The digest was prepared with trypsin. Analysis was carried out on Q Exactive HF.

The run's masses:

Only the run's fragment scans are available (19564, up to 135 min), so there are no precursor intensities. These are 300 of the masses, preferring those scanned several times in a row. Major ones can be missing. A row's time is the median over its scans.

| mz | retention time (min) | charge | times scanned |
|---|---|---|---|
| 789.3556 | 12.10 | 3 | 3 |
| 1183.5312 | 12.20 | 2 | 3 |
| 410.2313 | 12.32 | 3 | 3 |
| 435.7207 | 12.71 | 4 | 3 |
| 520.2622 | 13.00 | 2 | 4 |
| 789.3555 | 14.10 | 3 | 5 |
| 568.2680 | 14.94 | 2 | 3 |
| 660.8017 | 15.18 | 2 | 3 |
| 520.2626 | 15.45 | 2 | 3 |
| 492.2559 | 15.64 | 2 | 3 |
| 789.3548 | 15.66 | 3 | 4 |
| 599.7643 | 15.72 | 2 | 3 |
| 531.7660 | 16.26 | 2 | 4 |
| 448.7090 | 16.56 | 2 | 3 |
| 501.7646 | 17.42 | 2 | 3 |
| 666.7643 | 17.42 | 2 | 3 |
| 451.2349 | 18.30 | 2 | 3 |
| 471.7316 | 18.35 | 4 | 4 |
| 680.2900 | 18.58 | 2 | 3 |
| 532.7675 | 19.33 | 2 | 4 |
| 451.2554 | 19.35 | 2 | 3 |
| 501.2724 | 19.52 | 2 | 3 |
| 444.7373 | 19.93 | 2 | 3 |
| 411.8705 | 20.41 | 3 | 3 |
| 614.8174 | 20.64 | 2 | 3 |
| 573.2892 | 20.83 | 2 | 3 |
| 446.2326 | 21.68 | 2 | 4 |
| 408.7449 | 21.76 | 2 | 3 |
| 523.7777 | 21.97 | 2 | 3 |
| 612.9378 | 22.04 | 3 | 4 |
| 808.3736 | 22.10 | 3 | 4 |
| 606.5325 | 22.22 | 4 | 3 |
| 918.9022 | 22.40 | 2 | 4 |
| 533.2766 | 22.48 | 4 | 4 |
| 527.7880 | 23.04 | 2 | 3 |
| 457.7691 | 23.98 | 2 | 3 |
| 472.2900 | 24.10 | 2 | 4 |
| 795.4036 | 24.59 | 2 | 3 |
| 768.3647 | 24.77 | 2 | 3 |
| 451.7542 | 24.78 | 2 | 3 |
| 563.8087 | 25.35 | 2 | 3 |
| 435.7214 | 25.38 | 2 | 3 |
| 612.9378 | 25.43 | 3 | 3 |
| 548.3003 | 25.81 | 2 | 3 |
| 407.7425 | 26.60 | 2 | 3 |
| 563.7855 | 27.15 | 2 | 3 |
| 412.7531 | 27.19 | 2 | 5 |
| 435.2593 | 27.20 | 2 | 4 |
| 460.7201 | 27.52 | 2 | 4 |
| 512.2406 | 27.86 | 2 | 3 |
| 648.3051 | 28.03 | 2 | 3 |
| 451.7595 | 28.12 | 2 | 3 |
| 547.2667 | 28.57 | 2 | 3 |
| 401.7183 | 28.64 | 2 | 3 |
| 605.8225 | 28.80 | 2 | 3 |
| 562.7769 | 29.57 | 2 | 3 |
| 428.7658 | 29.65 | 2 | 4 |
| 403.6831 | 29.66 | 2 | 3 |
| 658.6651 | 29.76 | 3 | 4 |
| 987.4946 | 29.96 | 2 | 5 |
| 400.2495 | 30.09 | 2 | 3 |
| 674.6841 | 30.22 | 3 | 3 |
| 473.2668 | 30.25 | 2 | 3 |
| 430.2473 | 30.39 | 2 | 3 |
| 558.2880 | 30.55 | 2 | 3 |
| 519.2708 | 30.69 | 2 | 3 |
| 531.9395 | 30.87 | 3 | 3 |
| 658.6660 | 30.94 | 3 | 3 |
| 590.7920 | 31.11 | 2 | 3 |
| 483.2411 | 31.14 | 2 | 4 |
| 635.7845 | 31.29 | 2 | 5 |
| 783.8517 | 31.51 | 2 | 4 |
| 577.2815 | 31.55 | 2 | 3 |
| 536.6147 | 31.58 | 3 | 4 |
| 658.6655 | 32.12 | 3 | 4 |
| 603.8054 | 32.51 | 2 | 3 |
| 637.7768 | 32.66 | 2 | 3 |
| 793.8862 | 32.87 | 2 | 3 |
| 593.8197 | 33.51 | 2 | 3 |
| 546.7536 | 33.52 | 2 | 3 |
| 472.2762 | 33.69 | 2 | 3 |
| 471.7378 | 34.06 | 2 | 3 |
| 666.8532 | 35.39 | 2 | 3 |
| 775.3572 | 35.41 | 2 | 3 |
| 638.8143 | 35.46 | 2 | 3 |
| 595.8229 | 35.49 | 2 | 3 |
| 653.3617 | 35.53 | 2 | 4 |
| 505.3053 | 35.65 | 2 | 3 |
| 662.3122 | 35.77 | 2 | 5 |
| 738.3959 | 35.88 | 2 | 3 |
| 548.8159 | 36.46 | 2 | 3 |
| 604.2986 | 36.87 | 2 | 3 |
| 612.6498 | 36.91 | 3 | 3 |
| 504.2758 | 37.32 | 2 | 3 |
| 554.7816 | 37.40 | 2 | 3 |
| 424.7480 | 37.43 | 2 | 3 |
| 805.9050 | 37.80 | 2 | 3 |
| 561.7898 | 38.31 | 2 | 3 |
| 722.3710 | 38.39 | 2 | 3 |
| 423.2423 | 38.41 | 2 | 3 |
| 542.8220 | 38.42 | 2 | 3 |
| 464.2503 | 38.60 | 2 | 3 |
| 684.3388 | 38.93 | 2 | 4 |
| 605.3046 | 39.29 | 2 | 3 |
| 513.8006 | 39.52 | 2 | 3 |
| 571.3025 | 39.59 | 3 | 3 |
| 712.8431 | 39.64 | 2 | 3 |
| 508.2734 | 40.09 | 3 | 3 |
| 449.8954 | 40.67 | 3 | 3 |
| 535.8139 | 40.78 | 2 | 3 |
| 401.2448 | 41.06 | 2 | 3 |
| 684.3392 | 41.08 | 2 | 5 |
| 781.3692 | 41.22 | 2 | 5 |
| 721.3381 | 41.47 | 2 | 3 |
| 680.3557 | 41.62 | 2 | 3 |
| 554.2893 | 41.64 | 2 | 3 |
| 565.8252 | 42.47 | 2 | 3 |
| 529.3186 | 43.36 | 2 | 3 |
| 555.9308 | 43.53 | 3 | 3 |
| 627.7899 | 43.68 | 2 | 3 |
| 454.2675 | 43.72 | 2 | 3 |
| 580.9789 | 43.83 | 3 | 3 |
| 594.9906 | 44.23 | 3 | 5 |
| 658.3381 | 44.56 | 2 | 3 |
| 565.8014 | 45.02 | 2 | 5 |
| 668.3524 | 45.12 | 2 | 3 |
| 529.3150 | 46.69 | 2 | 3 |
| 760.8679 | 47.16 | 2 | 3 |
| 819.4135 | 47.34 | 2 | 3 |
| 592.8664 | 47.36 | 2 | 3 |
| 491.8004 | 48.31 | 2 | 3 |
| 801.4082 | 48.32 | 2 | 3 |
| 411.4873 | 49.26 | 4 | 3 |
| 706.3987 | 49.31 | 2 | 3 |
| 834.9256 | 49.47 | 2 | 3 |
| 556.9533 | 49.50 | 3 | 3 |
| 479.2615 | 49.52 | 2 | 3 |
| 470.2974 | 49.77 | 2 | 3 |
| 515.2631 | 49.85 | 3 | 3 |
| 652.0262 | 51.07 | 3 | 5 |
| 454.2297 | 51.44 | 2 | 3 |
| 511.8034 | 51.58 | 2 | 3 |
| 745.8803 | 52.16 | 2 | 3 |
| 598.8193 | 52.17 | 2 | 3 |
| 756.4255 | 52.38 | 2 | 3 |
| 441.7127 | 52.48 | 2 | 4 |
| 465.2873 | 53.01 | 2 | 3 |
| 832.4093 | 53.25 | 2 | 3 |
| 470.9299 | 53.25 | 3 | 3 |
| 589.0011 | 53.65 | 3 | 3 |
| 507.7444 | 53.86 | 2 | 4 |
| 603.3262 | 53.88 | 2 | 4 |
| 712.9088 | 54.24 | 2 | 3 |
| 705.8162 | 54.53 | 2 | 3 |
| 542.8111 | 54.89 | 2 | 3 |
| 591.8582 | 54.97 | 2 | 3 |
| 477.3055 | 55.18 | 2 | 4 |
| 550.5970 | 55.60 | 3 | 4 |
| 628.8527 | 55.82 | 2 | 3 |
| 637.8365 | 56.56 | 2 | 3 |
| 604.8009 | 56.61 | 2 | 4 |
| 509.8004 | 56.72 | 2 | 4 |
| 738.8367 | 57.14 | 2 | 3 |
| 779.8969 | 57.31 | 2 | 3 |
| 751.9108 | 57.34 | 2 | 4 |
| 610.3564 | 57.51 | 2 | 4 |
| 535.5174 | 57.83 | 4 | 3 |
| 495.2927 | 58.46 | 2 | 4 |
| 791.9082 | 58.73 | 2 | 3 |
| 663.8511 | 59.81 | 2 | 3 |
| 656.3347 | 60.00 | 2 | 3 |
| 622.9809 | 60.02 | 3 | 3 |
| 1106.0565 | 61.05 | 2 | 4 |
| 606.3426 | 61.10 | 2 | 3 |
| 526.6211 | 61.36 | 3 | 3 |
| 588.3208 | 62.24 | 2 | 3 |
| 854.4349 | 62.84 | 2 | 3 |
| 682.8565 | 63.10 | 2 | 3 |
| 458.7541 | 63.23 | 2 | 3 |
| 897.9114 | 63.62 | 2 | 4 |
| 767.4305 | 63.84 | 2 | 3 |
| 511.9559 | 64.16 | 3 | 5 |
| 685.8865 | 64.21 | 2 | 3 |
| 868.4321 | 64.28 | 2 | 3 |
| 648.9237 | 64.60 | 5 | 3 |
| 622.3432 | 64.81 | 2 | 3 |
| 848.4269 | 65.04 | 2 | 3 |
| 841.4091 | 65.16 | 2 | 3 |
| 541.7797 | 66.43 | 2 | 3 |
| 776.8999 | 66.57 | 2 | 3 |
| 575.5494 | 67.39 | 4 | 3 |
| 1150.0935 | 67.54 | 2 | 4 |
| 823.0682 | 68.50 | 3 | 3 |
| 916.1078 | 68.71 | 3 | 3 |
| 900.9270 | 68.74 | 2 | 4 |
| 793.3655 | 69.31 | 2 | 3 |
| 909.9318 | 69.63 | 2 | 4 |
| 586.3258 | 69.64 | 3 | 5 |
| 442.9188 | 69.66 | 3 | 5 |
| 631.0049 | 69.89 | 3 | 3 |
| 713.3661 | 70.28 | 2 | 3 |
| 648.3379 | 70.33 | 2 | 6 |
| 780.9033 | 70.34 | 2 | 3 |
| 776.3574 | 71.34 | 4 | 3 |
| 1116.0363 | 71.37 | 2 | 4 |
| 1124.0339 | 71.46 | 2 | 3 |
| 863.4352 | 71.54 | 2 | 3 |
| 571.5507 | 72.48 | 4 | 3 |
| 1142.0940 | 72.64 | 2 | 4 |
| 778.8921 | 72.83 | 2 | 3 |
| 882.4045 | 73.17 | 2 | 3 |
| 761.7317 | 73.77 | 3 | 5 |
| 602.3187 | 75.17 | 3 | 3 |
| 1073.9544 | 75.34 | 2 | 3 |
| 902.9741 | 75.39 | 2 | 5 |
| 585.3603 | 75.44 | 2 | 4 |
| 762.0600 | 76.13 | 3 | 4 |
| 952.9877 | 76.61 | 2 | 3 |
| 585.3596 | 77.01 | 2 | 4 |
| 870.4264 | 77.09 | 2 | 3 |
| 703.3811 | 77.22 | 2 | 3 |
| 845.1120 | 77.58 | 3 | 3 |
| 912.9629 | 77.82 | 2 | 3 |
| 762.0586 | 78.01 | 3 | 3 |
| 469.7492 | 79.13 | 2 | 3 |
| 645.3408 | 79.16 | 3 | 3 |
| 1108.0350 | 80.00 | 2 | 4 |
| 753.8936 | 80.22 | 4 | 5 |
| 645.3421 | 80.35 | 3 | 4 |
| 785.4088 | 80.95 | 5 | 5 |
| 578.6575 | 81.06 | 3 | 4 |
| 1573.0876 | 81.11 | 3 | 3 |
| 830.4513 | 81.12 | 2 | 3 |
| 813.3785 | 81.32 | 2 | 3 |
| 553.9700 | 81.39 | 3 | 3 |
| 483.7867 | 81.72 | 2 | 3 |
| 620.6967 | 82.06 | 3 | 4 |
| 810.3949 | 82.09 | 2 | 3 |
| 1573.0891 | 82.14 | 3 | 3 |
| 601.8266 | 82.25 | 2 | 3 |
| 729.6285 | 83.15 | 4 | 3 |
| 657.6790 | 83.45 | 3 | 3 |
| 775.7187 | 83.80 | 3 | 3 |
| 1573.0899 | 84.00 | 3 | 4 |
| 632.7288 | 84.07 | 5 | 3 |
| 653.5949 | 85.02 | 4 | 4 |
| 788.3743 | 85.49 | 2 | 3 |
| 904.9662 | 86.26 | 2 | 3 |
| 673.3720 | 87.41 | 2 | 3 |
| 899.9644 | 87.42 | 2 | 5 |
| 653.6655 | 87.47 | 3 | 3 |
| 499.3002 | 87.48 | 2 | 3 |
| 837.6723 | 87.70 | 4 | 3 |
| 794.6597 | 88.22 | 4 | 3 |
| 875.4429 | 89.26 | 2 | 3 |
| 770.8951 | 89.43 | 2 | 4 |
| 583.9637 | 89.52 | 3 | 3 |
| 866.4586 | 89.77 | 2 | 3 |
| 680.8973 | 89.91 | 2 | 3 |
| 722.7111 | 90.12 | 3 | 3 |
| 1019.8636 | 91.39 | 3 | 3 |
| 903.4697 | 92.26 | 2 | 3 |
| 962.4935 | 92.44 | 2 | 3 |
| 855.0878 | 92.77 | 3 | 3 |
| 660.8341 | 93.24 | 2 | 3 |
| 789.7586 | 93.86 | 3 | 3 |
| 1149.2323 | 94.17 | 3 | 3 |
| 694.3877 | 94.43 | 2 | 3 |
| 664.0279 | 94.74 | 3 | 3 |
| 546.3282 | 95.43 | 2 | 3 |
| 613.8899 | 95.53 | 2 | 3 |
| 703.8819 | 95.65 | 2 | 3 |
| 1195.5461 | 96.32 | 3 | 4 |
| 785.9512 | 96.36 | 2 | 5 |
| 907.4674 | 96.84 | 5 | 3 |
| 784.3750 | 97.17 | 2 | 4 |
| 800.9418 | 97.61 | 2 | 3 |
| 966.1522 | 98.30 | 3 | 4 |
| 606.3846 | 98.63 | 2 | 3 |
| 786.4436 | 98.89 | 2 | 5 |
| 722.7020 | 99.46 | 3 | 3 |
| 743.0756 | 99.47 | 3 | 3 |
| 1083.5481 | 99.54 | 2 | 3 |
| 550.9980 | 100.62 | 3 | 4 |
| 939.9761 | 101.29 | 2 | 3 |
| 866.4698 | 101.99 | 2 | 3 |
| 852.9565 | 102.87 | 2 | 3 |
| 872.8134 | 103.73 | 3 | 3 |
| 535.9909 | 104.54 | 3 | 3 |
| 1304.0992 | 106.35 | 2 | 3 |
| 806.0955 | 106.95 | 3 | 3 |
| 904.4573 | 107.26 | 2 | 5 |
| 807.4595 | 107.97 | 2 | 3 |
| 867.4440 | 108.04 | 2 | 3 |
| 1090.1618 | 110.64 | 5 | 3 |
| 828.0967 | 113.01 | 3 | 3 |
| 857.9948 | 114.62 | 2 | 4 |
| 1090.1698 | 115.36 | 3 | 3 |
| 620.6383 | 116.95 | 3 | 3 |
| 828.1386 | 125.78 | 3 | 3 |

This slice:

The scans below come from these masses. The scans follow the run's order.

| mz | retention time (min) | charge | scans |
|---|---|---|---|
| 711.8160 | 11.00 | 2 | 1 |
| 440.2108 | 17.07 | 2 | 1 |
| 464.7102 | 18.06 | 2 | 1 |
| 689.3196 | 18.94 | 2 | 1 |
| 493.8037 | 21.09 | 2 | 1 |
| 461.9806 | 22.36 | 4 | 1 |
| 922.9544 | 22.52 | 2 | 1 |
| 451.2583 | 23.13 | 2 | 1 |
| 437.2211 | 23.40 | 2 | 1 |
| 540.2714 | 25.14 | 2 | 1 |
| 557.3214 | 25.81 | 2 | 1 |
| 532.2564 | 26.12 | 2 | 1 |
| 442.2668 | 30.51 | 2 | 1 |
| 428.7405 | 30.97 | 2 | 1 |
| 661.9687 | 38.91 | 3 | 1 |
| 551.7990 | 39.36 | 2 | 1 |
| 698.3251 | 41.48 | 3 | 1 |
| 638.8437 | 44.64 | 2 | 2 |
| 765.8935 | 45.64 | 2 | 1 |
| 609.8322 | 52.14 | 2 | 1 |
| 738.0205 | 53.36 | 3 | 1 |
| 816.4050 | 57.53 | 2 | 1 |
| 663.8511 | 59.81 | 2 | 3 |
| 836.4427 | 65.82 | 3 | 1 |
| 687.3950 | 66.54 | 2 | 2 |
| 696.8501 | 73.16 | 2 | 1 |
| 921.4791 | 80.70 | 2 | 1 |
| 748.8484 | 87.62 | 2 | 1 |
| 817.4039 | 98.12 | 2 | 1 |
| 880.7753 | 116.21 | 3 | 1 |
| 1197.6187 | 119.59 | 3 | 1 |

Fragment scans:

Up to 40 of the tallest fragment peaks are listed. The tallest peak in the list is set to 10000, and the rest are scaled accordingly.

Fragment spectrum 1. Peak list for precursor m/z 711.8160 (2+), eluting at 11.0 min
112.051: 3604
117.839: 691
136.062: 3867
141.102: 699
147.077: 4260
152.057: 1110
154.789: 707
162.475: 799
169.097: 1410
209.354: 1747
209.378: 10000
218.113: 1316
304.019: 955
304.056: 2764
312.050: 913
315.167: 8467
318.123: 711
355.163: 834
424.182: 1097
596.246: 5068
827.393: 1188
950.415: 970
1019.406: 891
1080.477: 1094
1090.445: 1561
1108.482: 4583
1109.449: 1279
Proposed peptide: HGSDAGAPGEASAPAQ, probability 90%
Marked peaks:
141.102,int. AP-CO
147.077,y1
169.097,int. AP
218.113,y2
315.167,y3
355.163,int. APGE
596.246,b7
827.393,y9
1080.477,a13
1090.445,b13-H2O
1108.482,b13

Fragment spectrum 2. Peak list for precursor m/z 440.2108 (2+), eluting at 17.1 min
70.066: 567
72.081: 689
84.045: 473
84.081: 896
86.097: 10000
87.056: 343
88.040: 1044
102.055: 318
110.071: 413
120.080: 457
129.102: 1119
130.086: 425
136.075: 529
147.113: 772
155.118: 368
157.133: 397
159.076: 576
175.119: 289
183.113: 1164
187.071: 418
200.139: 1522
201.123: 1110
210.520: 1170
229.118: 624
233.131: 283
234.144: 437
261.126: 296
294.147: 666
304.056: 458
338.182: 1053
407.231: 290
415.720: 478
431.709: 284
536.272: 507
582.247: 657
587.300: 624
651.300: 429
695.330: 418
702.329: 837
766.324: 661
Proposed peptide: LDDELM[+15.9949]K, probability 99%
Marked peaks:
84.045,E-H2O immonium
84.081,K-NH3 immonium
86.097,L/I immonium
88.040,D immonium
102.055,E immonium
129.102,y1-H2O
130.086,y1-NH3
147.113,y1
201.123,a2
229.118,b2
233.131,int. LM[+15.9949]-CO
261.126,int. LM[+15.9949]
294.147,y2
407.231,y3
536.272,y4
587.300,y5-CH4SO
651.300,y5
702.329,y6-CH4SO
766.324,y6

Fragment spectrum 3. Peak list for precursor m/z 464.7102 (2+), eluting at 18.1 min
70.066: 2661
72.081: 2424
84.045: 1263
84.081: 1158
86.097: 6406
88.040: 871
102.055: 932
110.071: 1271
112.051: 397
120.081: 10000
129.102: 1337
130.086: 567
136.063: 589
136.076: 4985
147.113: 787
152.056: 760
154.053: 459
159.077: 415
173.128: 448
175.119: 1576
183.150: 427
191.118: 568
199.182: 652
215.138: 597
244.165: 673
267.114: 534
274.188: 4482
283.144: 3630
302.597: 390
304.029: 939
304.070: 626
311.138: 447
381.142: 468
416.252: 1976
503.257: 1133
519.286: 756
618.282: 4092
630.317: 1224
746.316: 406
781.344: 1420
Proposed peptide: FYDNDVR, probability 99%
Marked peaks:
72.081,V immonium
88.040,D immonium
120.081,F immonium
136.076,Y immonium
175.119,y1
274.188,y2
283.144,a2
311.138,b2
503.257,y4
618.282,y5
781.344,y6

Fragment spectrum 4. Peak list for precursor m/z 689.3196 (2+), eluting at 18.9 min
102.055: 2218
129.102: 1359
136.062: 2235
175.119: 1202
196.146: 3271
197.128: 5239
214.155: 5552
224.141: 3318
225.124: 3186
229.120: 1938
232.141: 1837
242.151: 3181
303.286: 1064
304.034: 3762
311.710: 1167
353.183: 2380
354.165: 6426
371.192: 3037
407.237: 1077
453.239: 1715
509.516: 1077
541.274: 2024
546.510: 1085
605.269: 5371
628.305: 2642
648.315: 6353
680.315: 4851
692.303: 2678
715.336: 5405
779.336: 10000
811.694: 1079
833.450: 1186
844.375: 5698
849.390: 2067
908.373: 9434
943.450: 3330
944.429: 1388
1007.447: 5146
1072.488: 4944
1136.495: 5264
Proposed peptide: QLEVESSPM[+15.9949]EGR, probability 99%
Marked peaks:
102.055,E immonium
175.119,y1
214.155,a2
224.141,b2-H2O
225.124,b2-NH3
229.120,int. EV
232.141,y2
242.151,b2
353.183,b3-H2O
354.165,b3-NH3
371.192,b3
453.239,b4-NH3
541.274,y5-CH4SO
605.269,y5
628.305,y6-CH4SO
680.315,p-H2O^2+
692.303,y6
715.336,y7-CH4SO
779.336,y7
844.375,y8-CH4SO
908.373,y8
943.450,y9-CH4SO
1007.447,y9
1072.488,y10-CH4SO
1136.495,y10

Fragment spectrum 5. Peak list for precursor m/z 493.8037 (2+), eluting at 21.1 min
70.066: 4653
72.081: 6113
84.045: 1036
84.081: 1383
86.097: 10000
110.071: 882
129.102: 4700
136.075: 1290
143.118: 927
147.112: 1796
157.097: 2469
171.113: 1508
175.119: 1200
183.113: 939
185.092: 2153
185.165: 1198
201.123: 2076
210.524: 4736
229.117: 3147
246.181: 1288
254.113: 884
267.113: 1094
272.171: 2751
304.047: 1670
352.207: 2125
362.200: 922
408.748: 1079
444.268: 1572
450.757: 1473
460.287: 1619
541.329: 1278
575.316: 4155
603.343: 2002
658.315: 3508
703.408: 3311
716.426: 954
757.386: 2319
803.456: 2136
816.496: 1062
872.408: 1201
Proposed peptide: VAIKDITAR, probability 99%
Marked peaks:
72.081,V immonium
84.081,K-NH3 immonium
86.097,L/I immonium
143.118,a2
171.113,b2
175.119,y1
352.207,y6^2+
408.748,y7^2+
444.268,y8^2+
460.287,y4
575.316,y5
703.408,y6
816.496,y7
Looks chimeric with: SPSLLQSGAK/2 at m/z 494.28, with y1 147.112, b2 185.092, y4 362.200, y6 603.343, y7 716.426, y8 803.456

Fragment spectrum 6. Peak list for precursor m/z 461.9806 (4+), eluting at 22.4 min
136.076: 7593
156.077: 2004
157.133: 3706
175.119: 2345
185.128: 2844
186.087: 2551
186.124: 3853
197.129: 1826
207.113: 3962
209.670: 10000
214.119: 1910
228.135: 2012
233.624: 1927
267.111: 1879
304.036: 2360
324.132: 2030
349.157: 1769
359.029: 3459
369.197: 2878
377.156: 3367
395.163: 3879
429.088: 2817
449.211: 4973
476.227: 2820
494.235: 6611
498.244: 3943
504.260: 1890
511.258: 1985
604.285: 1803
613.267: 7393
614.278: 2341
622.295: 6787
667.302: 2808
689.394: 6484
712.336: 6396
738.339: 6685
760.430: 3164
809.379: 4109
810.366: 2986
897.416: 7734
Proposed peptide: EHGAVQINVGQVDEHGR, probability 99%
Marked peaks:
175.119,y1
186.087,int. GQ
186.124,int. NV-CO
214.119,int. NV
228.135,int. VQ
267.111,b2
324.132,b3
369.197,y3
377.156,b4-H2O
395.163,b4
449.211,y8^2+
476.227,b5-H2O
494.235,b5
498.244,y4
604.285,b6-H2O
613.267,y5
622.295,b6
712.336,y6
897.416,y8

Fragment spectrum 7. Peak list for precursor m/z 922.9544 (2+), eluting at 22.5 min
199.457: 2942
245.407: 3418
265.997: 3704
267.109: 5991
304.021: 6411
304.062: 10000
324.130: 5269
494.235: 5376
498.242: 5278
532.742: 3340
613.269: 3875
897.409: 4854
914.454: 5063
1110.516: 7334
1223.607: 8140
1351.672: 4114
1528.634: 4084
The same neutral mass as scan 6, at another charge and at about the same time. The peaks in common include scan 6's b2, b3, b5, y4, y5 and y8.
Proposed peptide: EHGAVQINVGQVDEHGR, probability 99%
Marked peaks:
267.109,b2
324.130,b3
494.235,b5
498.242,y4
613.269,y5
897.409,y8
1110.516,y10
1223.607,y11
1351.672,y12

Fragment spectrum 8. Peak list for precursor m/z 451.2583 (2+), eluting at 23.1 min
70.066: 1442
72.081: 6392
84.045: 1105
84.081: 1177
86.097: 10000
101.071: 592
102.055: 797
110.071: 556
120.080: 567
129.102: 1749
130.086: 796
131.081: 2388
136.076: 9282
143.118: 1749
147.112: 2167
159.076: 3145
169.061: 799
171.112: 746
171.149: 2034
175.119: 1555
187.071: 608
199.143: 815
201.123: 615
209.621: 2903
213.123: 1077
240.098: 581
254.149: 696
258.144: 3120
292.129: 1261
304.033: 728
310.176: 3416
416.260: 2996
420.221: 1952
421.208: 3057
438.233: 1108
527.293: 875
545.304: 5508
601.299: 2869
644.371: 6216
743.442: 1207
Proposed peptide: SAVVEGLAR, probability 99%
Marked peaks:
72.081,V immonium
84.045,E-H2O immonium
86.097,L/I immonium
102.055,E immonium
131.081,a2
143.118,int. AV-CO
159.076,b2
169.061,int. EG-H2O
171.112,int. AV
171.149,int. VV-CO
175.119,y1
187.071,int. EG
199.143,int. VV
258.144,b3
416.260,y4
527.293,y5-H2O
545.304,y5
644.371,y6
743.442,y7

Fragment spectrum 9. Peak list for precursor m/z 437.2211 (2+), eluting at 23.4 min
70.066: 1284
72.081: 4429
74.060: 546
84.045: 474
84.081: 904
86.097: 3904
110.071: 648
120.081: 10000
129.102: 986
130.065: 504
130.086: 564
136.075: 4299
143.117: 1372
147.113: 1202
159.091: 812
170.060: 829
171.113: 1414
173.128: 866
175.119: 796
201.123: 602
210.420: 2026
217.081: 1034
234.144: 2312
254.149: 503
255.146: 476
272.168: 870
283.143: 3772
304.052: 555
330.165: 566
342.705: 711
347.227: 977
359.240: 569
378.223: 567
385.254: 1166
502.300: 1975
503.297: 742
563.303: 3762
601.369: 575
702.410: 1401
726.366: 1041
Proposed peptide: FYSELSK, probability 99%
Marked peaks:
84.045,E-H2O immonium
84.081,K-NH3 immonium
86.097,L/I immonium
120.081,F immonium
129.102,y1-H2O
130.086,y1-NH3
136.075,Y immonium
147.113,y1
173.128,int. LS-CO
201.123,int. LS
217.081,int. SE
234.144,y2
283.143,a2
330.165,int. SEL
347.227,y3
563.303,y5
726.366,y6

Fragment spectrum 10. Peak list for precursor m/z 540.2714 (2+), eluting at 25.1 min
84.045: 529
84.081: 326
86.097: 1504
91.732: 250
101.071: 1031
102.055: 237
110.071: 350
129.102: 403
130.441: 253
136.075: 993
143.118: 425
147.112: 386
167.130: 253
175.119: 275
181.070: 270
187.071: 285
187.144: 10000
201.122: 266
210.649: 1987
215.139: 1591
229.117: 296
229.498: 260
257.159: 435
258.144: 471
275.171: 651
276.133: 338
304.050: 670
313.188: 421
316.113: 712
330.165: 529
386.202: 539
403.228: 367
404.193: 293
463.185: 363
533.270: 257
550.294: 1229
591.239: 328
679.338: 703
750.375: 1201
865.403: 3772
Proposed peptide: TLDAEFQQK, probability 99%
Marked peaks:
84.045,E-H2O immonium
84.081,K-NH3 immonium
86.097,L/I immonium
101.071,Q immonium
102.055,E immonium
129.102,y1-H2O
147.112,y1
187.071,int. DA
187.144,a2
201.122,int. LD-CO
215.139,b2
229.117,int. LD
257.159,y2-H2O
258.144,y2-NH3
275.171,y2
276.133,int. FQ
316.113,int. DAE
330.165,b3
386.202,y3-NH3
403.228,y3
404.193,int. FQQ
533.270,y4-NH3
550.294,y4
679.338,y5
750.375,y6
865.403,y7

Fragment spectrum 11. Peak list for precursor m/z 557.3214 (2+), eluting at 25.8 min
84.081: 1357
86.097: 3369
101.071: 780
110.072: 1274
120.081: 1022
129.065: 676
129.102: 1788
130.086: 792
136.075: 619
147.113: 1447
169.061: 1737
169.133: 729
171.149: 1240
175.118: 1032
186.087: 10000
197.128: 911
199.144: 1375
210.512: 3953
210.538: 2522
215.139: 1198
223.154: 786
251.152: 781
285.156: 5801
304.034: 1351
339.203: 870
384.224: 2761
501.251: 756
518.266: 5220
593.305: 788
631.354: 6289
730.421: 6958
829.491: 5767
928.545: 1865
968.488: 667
Proposed peptide: GQVVVIGATNR, probability 99%
Marked peaks:
86.097,L/I immonium
101.071,Q immonium
129.065,int. GA
169.061,b2-NH3
171.149,int. VV-CO
175.118,y1
186.087,b2
199.144,int. VV
285.156,b3
384.224,b4
518.266,y5
631.354,y6
730.421,y7
829.491,y8
928.545,y9

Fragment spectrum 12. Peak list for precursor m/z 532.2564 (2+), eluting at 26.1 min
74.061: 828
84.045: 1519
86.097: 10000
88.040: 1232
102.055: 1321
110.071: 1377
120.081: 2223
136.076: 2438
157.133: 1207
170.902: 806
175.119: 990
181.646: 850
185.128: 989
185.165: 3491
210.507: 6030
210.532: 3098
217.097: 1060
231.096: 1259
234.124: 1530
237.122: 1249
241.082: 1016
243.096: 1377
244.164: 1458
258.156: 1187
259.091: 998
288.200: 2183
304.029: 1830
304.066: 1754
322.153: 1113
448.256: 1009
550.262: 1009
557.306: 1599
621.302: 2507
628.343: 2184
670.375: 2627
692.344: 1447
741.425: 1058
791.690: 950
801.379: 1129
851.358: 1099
Proposed peptide: EELAAIDM[+15.9949]R, probability 90%
Marked peaks:
84.045,E-H2O immonium
86.097,L/I immonium
88.040,D immonium
102.055,a1
175.119,y1
231.096,a2
241.082,b2-H2O
258.156,y2-CH4SO
259.091,b2
322.153,y2
550.262,y4
557.306,y5-CH4SO
621.302,y5
628.343,y6-CH4SO
692.344,y6
741.425,y7-CH4SO

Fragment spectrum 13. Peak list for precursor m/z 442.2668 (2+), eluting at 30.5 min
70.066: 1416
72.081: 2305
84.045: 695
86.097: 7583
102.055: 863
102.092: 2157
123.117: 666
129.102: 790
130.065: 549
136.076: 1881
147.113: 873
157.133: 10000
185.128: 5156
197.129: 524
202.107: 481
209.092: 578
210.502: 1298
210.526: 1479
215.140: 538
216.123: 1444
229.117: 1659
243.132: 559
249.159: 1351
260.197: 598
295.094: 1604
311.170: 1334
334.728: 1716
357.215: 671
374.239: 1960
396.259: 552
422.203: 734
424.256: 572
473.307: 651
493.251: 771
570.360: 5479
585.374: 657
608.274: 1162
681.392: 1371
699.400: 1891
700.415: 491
Proposed peptide: ALEPVNLK, probability 99%
Marked peaks:
70.066,P immonium
72.081,V immonium
84.045,E-H2O immonium
86.097,L/I immonium
102.055,E immonium
129.102,y1-H2O
147.113,y1
157.133,a2
185.128,b2
197.129,int. PV
215.140,int. LE-CO
243.132,int. LE
260.197,y2
311.170,int. PVN
357.215,y3-NH3
374.239,y3
424.256,int. PVNL
473.307,y4
570.360,y5
681.392,y6-H2O
699.400,y6

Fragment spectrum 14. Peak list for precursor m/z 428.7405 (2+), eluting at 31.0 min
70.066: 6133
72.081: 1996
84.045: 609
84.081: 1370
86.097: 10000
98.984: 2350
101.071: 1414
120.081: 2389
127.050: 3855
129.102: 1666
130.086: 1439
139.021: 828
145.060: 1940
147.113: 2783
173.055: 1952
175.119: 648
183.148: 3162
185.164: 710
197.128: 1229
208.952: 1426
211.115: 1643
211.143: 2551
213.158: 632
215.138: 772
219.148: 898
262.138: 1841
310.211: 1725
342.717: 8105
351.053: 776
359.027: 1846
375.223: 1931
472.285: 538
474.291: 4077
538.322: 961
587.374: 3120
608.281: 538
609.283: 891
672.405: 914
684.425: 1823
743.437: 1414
Proposed peptide: GDPLVLDK, probability 99%
Marked peaks:
70.066,P immonium
72.081,V immonium
84.081,K-NH3 immonium
86.097,L/I immonium
129.102,y1-H2O
130.086,y1-NH3
145.060,a2
147.113,y1
173.055,b2
183.148,int. PL-CO
185.164,int. LV-CO
211.143,int. PL
213.158,int. LV
262.138,y2
310.211,int. PLV
342.717,y6^2+
375.223,y3
474.291,y4
538.322,int. PLVLD
587.374,y5
684.425,y6

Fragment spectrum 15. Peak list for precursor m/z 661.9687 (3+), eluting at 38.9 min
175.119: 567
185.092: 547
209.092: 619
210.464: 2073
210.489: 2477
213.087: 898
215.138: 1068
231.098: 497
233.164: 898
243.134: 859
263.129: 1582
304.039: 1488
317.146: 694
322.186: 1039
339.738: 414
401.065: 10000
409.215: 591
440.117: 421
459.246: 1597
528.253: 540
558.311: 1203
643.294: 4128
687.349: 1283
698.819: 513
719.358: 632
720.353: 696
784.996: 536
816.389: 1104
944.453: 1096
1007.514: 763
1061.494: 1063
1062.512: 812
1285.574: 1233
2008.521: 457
Proposed peptide: EPLETEPDEQEEVHFR, probability 99%
Marked peaks:
175.119,y1
209.092,b2-H2O
322.186,y2
459.246,y3
528.253,y8-H2O^2+
558.311,y4
643.294,y10^2+
687.349,y5
698.819,y11-H2O^2+
816.389,y6
944.453,y7
1285.574,y10

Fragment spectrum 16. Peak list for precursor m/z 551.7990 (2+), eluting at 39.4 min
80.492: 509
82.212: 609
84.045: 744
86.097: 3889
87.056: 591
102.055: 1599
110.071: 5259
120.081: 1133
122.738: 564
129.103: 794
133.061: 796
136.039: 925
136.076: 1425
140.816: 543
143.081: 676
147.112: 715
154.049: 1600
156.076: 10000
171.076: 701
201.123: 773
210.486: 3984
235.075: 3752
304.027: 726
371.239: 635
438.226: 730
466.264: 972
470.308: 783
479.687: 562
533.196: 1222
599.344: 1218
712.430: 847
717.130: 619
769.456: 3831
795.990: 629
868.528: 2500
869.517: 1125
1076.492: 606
Proposed peptide: SM[+15.9949]VGIEVPVR, probability 99%
Marked peaks:
84.045,E-H2O immonium
86.097,L/I immonium
102.055,E immonium
171.076,b2-CH4SO
235.075,b2
371.239,y3
470.308,y4
599.344,y5
712.430,y6
769.456,y7
868.528,y8

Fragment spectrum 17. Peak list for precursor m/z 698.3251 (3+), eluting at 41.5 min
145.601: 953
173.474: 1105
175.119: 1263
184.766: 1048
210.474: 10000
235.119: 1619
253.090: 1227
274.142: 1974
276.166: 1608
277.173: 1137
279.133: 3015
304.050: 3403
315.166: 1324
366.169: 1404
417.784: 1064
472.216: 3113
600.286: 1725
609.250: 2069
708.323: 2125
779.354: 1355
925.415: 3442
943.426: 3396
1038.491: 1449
Proposed peptide: no reliable match

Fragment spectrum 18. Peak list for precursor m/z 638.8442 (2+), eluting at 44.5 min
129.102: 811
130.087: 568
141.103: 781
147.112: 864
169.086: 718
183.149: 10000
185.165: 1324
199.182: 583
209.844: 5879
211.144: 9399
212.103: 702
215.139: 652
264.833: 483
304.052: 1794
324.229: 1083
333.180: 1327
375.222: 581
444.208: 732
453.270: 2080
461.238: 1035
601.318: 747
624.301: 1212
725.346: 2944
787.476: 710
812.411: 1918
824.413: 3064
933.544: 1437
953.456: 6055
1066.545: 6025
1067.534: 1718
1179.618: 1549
Proposed peptide: PLIEVTYQGEK, probability 99%
Marked peaks:
129.102,y1-H2O
130.087,y1-NH3
147.112,y1
183.149,a2
211.144,b2
324.229,b3
333.180,y3
444.208,y4-NH3
453.270,b4
461.238,y4
624.301,y5
725.346,y6
824.413,y7
953.456,y8
1066.545,y9
1179.618,y10

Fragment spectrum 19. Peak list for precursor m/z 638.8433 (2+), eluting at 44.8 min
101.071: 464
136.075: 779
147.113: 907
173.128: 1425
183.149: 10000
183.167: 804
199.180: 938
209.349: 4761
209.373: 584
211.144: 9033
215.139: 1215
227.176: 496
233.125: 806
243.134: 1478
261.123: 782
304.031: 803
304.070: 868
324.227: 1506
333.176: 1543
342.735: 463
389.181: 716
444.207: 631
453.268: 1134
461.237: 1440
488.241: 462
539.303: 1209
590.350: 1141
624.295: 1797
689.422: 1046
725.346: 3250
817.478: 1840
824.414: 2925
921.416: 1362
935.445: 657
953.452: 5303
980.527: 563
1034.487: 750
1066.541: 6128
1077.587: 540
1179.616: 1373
Same precursor as scan 18 and at about the same time. Recurring here: scan 18's y3, y4, y5, y6, y7, y8, y9 and y10.
Proposed peptide: PLIEVTYQGEK, probability 99%
Marked peaks:
101.071,Q immonium
136.075,Y immonium
147.113,y1
183.149,a2
199.180,int. LI-CO
211.144,b2
215.139,int. IE-CO
227.176,int. LI
243.134,int. IE
324.227,b3
333.176,y3
444.207,y4-NH3
453.268,b4
461.237,y4
624.295,y5
725.346,y6
824.414,y7
935.445,y8-H2O
953.452,y8
1066.541,y9
1179.616,y10

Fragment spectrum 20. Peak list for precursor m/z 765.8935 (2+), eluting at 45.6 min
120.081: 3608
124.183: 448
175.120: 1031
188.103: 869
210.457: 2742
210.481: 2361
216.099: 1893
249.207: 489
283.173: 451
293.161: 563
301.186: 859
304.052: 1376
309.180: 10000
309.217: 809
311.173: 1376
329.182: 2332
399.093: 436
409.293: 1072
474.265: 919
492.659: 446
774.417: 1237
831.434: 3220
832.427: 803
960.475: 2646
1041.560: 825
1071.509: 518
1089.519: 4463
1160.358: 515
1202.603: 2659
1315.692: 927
Proposed peptide: NTLIEEGGSGVALDR, probability 99%
Marked peaks:
175.120,y1
188.103,a2
216.099,b2
301.186,a3
311.173,b3-H2O
329.182,b3
474.265,y4
774.417,y8
831.434,y9
960.475,y10
1071.509,y11-H2O
1089.519,y11
1202.603,y12
1315.692,y13

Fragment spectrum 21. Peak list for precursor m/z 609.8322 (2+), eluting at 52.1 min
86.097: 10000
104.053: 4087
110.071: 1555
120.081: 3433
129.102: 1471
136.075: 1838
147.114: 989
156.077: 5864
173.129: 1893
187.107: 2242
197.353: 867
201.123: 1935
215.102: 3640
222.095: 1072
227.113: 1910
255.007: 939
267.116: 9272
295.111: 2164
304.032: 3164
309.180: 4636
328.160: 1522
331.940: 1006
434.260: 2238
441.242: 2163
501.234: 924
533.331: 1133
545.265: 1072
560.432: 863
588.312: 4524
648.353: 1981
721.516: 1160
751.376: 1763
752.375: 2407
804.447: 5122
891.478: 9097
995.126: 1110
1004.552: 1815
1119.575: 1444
Proposed peptide: VDISGVDVSSIK, probability 99%
Marked peaks:
86.097,L/I immonium
129.102,y1-H2O
147.114,y1
187.107,a2
215.102,b2
434.260,y4
533.331,y5
648.353,y6
804.447,y8
891.478,y9
1004.552,y10
1119.575,y11

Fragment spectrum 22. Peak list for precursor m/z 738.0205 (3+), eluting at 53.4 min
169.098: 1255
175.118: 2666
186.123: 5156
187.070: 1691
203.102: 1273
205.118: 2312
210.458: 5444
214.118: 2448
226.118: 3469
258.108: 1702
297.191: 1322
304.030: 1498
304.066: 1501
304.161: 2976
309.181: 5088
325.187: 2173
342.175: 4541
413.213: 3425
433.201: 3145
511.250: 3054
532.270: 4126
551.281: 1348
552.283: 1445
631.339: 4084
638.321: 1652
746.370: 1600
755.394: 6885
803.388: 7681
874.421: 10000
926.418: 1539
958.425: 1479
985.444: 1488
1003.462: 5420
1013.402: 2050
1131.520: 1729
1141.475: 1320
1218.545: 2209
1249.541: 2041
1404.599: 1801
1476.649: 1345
Proposed peptide: NVQAPAGVADASQEAGDVVEER, probability 99%
Marked peaks:
169.098,int. AP
175.118,y1
186.123,a2
187.070,int. AD
214.118,b2
226.118,int. PAG
258.108,int. QE
304.161,y2
325.187,int. PAGV
342.175,b3
413.213,b4
433.201,y3
511.250,int. PAGVAD
532.270,y4
631.339,y5
638.321,b7
746.370,y6
803.388,y7
874.421,y8
985.444,y9-H2O
1003.462,y9
1131.520,y10
1218.545,y11
1404.599,y13

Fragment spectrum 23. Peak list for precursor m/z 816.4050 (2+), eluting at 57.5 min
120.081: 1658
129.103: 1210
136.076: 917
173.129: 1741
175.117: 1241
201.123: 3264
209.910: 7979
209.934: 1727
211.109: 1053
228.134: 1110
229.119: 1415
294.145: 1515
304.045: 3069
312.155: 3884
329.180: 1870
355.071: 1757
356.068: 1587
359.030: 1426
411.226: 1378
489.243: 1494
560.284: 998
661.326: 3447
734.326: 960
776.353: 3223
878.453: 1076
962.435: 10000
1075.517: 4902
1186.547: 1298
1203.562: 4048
Proposed peptide: EVTVQIWDTAGQER, probability 99%
Marked peaks:
175.117,y1
201.123,a2
211.109,b2-H2O
228.134,int. VQ
229.119,b2
312.155,b3-H2O
329.180,int. TVQ
411.226,b4-H2O
489.243,y4
560.284,y5
661.326,y6
776.353,y7
962.435,y8
1075.517,y9
1186.547,y10-NH3
1203.562,y10

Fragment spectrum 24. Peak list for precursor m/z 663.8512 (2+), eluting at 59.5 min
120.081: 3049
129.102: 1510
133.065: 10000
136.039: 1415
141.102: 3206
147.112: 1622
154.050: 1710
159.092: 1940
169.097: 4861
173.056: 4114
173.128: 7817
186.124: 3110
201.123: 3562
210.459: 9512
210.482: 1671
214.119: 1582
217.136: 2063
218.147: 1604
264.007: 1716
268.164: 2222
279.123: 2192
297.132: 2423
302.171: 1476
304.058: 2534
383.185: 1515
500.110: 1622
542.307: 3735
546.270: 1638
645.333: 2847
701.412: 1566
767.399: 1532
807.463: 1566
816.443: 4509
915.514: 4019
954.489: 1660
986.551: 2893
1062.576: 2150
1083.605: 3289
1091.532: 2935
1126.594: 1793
Proposed peptide: DGAPAVDLLQEAK, probability 99%
Marked peaks:
129.102,y1-H2O
147.112,y1
173.056,b2
201.123,y2-NH3
218.147,y2
268.164,int. PAV
542.307,y10^2+
701.412,y6
816.443,y7
915.514,y8
986.551,y9
1083.605,y10
1091.532,b11-H2O

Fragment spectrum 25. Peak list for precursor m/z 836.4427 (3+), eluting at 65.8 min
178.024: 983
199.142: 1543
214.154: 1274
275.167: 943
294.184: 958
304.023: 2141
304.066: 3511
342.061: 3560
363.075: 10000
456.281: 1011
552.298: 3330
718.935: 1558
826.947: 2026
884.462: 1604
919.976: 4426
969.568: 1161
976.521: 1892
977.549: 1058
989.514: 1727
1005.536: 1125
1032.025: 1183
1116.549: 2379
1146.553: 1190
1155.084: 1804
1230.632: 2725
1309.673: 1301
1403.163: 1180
Proposed peptide: VVNDQLADANDVERPALELVAQK, probability 90%
Marked peaks:
199.142,b2
275.167,y2
826.947,y15^2+
884.462,y16^2+
919.976,y17^2+
976.521,y18^2+
1032.025,b19^2+
1146.553,y21-NH3^2+
1155.084,y21^2+

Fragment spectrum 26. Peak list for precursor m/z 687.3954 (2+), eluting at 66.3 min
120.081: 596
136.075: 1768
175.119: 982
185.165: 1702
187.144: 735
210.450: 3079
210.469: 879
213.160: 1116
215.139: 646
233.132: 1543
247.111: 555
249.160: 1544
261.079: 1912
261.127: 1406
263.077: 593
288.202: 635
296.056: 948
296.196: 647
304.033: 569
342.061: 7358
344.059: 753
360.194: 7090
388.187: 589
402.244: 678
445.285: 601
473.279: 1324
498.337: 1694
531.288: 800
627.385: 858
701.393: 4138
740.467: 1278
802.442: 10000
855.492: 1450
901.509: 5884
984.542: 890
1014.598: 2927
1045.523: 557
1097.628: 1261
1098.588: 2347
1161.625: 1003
Proposed peptide: LVM[+15.9949]LVTGIENIR, probability 99%
Marked peaks:
175.119,y1
185.165,a2
213.160,b2
233.132,int. M[+15.9949]L-CO
247.111,int. VM[+15.9949]
261.127,int. M[+15.9949]L
288.202,y2
296.196,b3-CH4SO
360.194,b3
402.244,y3
445.285,a4
473.279,b4
531.288,y4
701.393,y6
802.442,y7
901.509,y8
1014.598,y9
1097.628,y10-CH4SO
1161.625,y10
Looks chimeric with: LYNEDLEPLLR/2 at m/z 687.87, with y4 498.337, y5 627.385, y6 740.467, y7 855.492

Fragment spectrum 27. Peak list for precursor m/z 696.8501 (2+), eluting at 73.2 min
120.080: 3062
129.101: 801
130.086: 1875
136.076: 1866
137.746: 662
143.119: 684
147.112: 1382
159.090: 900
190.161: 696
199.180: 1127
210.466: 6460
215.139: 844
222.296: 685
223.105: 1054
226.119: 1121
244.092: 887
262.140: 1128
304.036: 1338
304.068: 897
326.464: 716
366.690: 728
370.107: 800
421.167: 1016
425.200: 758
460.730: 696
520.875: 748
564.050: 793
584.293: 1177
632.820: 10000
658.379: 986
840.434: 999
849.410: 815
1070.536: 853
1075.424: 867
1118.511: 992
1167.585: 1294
Proposed peptide: GAPPLQAFWYDK, probability 99%
Marked peaks:
120.080,F immonium
129.101,y1-H2O
130.086,y1-NH3
136.076,Y immonium
147.112,y1
159.090,W immonium
226.119,b3
262.140,y2
425.200,y3
584.293,y9^2+
632.820,y10^2+
1070.536,y8
1167.585,y9

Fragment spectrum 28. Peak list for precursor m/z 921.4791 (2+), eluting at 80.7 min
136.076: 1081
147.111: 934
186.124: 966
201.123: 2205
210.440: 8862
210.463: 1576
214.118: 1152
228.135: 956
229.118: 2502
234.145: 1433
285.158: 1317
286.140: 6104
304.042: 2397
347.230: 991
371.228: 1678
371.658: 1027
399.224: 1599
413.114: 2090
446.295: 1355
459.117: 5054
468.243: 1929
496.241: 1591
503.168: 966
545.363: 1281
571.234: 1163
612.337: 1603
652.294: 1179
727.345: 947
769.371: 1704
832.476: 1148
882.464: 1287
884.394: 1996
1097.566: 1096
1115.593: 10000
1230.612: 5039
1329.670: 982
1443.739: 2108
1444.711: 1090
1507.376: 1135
Proposed peptide: DLGLNVDPADATDVVLSK, probability 99%
Marked peaks:
147.111,y1
186.124,int. NV-CO
201.123,a2
214.118,int. NV
228.135,int. LN
229.118,b2
234.145,y2
285.158,int. GLN
286.140,b3
347.230,y3
371.228,a4
399.224,b4
446.295,y4
496.241,b5-NH3
545.363,y5
571.234,int. PADATD
612.337,b6
832.476,y8
1097.566,y11-H2O
1115.593,y11
1230.612,y12
1329.670,y13
1443.739,y14

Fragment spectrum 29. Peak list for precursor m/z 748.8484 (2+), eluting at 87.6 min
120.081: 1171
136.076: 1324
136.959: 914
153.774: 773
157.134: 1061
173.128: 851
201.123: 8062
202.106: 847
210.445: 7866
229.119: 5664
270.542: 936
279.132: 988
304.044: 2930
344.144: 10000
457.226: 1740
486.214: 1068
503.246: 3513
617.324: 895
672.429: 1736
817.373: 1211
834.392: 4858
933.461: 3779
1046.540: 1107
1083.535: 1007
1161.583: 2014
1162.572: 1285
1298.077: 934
Proposed peptide: no confident match

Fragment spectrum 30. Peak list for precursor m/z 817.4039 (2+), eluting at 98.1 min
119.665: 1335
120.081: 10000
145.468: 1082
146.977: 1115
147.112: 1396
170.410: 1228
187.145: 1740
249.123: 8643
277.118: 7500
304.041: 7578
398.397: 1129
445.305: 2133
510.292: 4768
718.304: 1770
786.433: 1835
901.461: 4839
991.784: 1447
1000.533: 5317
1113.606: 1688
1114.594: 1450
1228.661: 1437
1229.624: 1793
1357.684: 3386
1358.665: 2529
Proposed peptide: FEEDLVDYISYLK, probability 99%
Marked peaks:
120.081,F immonium
147.112,y1
249.123,a2
277.118,b2
510.292,y4
786.433,y6
901.461,y7
1000.533,y8
1113.606,y9
1228.661,y10
1357.684,y11

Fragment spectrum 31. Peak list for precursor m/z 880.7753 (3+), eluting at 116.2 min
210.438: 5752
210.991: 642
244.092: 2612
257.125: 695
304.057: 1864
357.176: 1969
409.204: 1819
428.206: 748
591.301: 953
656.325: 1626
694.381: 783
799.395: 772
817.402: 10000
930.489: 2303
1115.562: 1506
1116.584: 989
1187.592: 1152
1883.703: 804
Proposed peptide: DQLLDAIENIEAEAGQLPEDTVTR, probability 90%
Marked peaks:
244.092,b2
257.125,int. AGQ
357.176,b3
409.204,y7^2+
591.301,y5
656.325,b6
799.395,y7-H2O
817.402,y7
930.489,y8
1115.562,y10

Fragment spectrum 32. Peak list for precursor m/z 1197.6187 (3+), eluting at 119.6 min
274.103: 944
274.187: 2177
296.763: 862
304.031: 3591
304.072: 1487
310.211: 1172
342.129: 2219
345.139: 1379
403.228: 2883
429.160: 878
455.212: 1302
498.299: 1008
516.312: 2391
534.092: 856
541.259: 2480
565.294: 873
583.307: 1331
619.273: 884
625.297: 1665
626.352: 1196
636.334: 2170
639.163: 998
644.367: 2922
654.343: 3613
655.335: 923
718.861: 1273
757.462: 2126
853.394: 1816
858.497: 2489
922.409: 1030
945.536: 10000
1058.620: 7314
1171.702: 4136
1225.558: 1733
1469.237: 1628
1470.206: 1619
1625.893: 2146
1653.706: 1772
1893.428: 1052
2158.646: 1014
Proposed peptide: SADAPVLPGQGLGDLDSVADSPEDLLLSTLQIEVR, probability 90%
Marked peaks:
274.103,b3
274.187,y2
310.211,int. PVL
342.129,int. PED
345.139,b4
403.228,y3
429.160,int. DSPE
455.212,int. PEDL
498.299,y4-H2O
516.312,y4
541.259,b6
626.352,y5-H2O
636.334,b7-H2O
644.367,y5
654.343,b7
757.462,y6
858.497,y7
945.536,y8
1058.620,y9
1171.702,y10
1469.237,y28^2+
1625.893,y14

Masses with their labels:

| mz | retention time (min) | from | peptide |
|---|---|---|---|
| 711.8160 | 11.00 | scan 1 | HGSDAGAPGEASAPAQ |
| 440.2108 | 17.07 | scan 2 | LDDELM[+15.9949]K |
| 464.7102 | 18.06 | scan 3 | FYDNDVR |
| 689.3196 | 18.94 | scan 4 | QLEVESSPM[+15.9949]EGR |
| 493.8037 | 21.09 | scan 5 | VAIKDITAR |
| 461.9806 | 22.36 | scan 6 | EHGAVQINVGQVDEHGR |
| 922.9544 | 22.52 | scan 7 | EHGAVQINVGQVDEHGR |
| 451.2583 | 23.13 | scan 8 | SAVVEGLAR |
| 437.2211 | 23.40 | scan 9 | FYSELSK |
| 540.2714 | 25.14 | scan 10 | TLDAEFQQK |
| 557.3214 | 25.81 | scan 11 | GQVVVIGATNR |
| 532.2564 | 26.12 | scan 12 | EELAAIDM[+15.9949]R |
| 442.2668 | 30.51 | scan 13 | ALEPVNLK |
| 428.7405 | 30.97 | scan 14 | GDPLVLDK |
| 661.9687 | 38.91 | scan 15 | EPLETEPDEQEEVHFR |
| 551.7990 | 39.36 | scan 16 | SM[+15.9949]VGIEVPVR |
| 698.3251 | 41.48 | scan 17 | unlabelled |
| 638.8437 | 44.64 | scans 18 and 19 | PLIEVTYQGEK |
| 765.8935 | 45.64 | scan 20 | NTLIEEGGSGVALDR |
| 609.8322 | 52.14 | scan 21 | VDISGVDVSSIK |
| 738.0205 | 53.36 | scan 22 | NVQAPAGVADASQEAGDVVEER |
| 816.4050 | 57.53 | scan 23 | EVTVQIWDTAGQER |
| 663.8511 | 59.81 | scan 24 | DGAPAVDLLQEAK |
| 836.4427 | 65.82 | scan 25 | VVNDQLADANDVERPALELVAQK |
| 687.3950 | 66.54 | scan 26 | LVM[+15.9949]LVTGIENIR |
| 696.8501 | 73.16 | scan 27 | GAPPLQAFWYDK |
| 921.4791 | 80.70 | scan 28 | DLGLNVDPADATDVVLSK |
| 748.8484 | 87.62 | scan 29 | unlabelled |
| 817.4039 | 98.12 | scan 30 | FEEDLVDYISYLK |
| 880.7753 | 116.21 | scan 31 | DQLLDAIENIEAEAGQLPEDTVTR |
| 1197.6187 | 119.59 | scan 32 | SADAPVLPGQGLGDLDSVADSPEDLLLSTLQIEVR |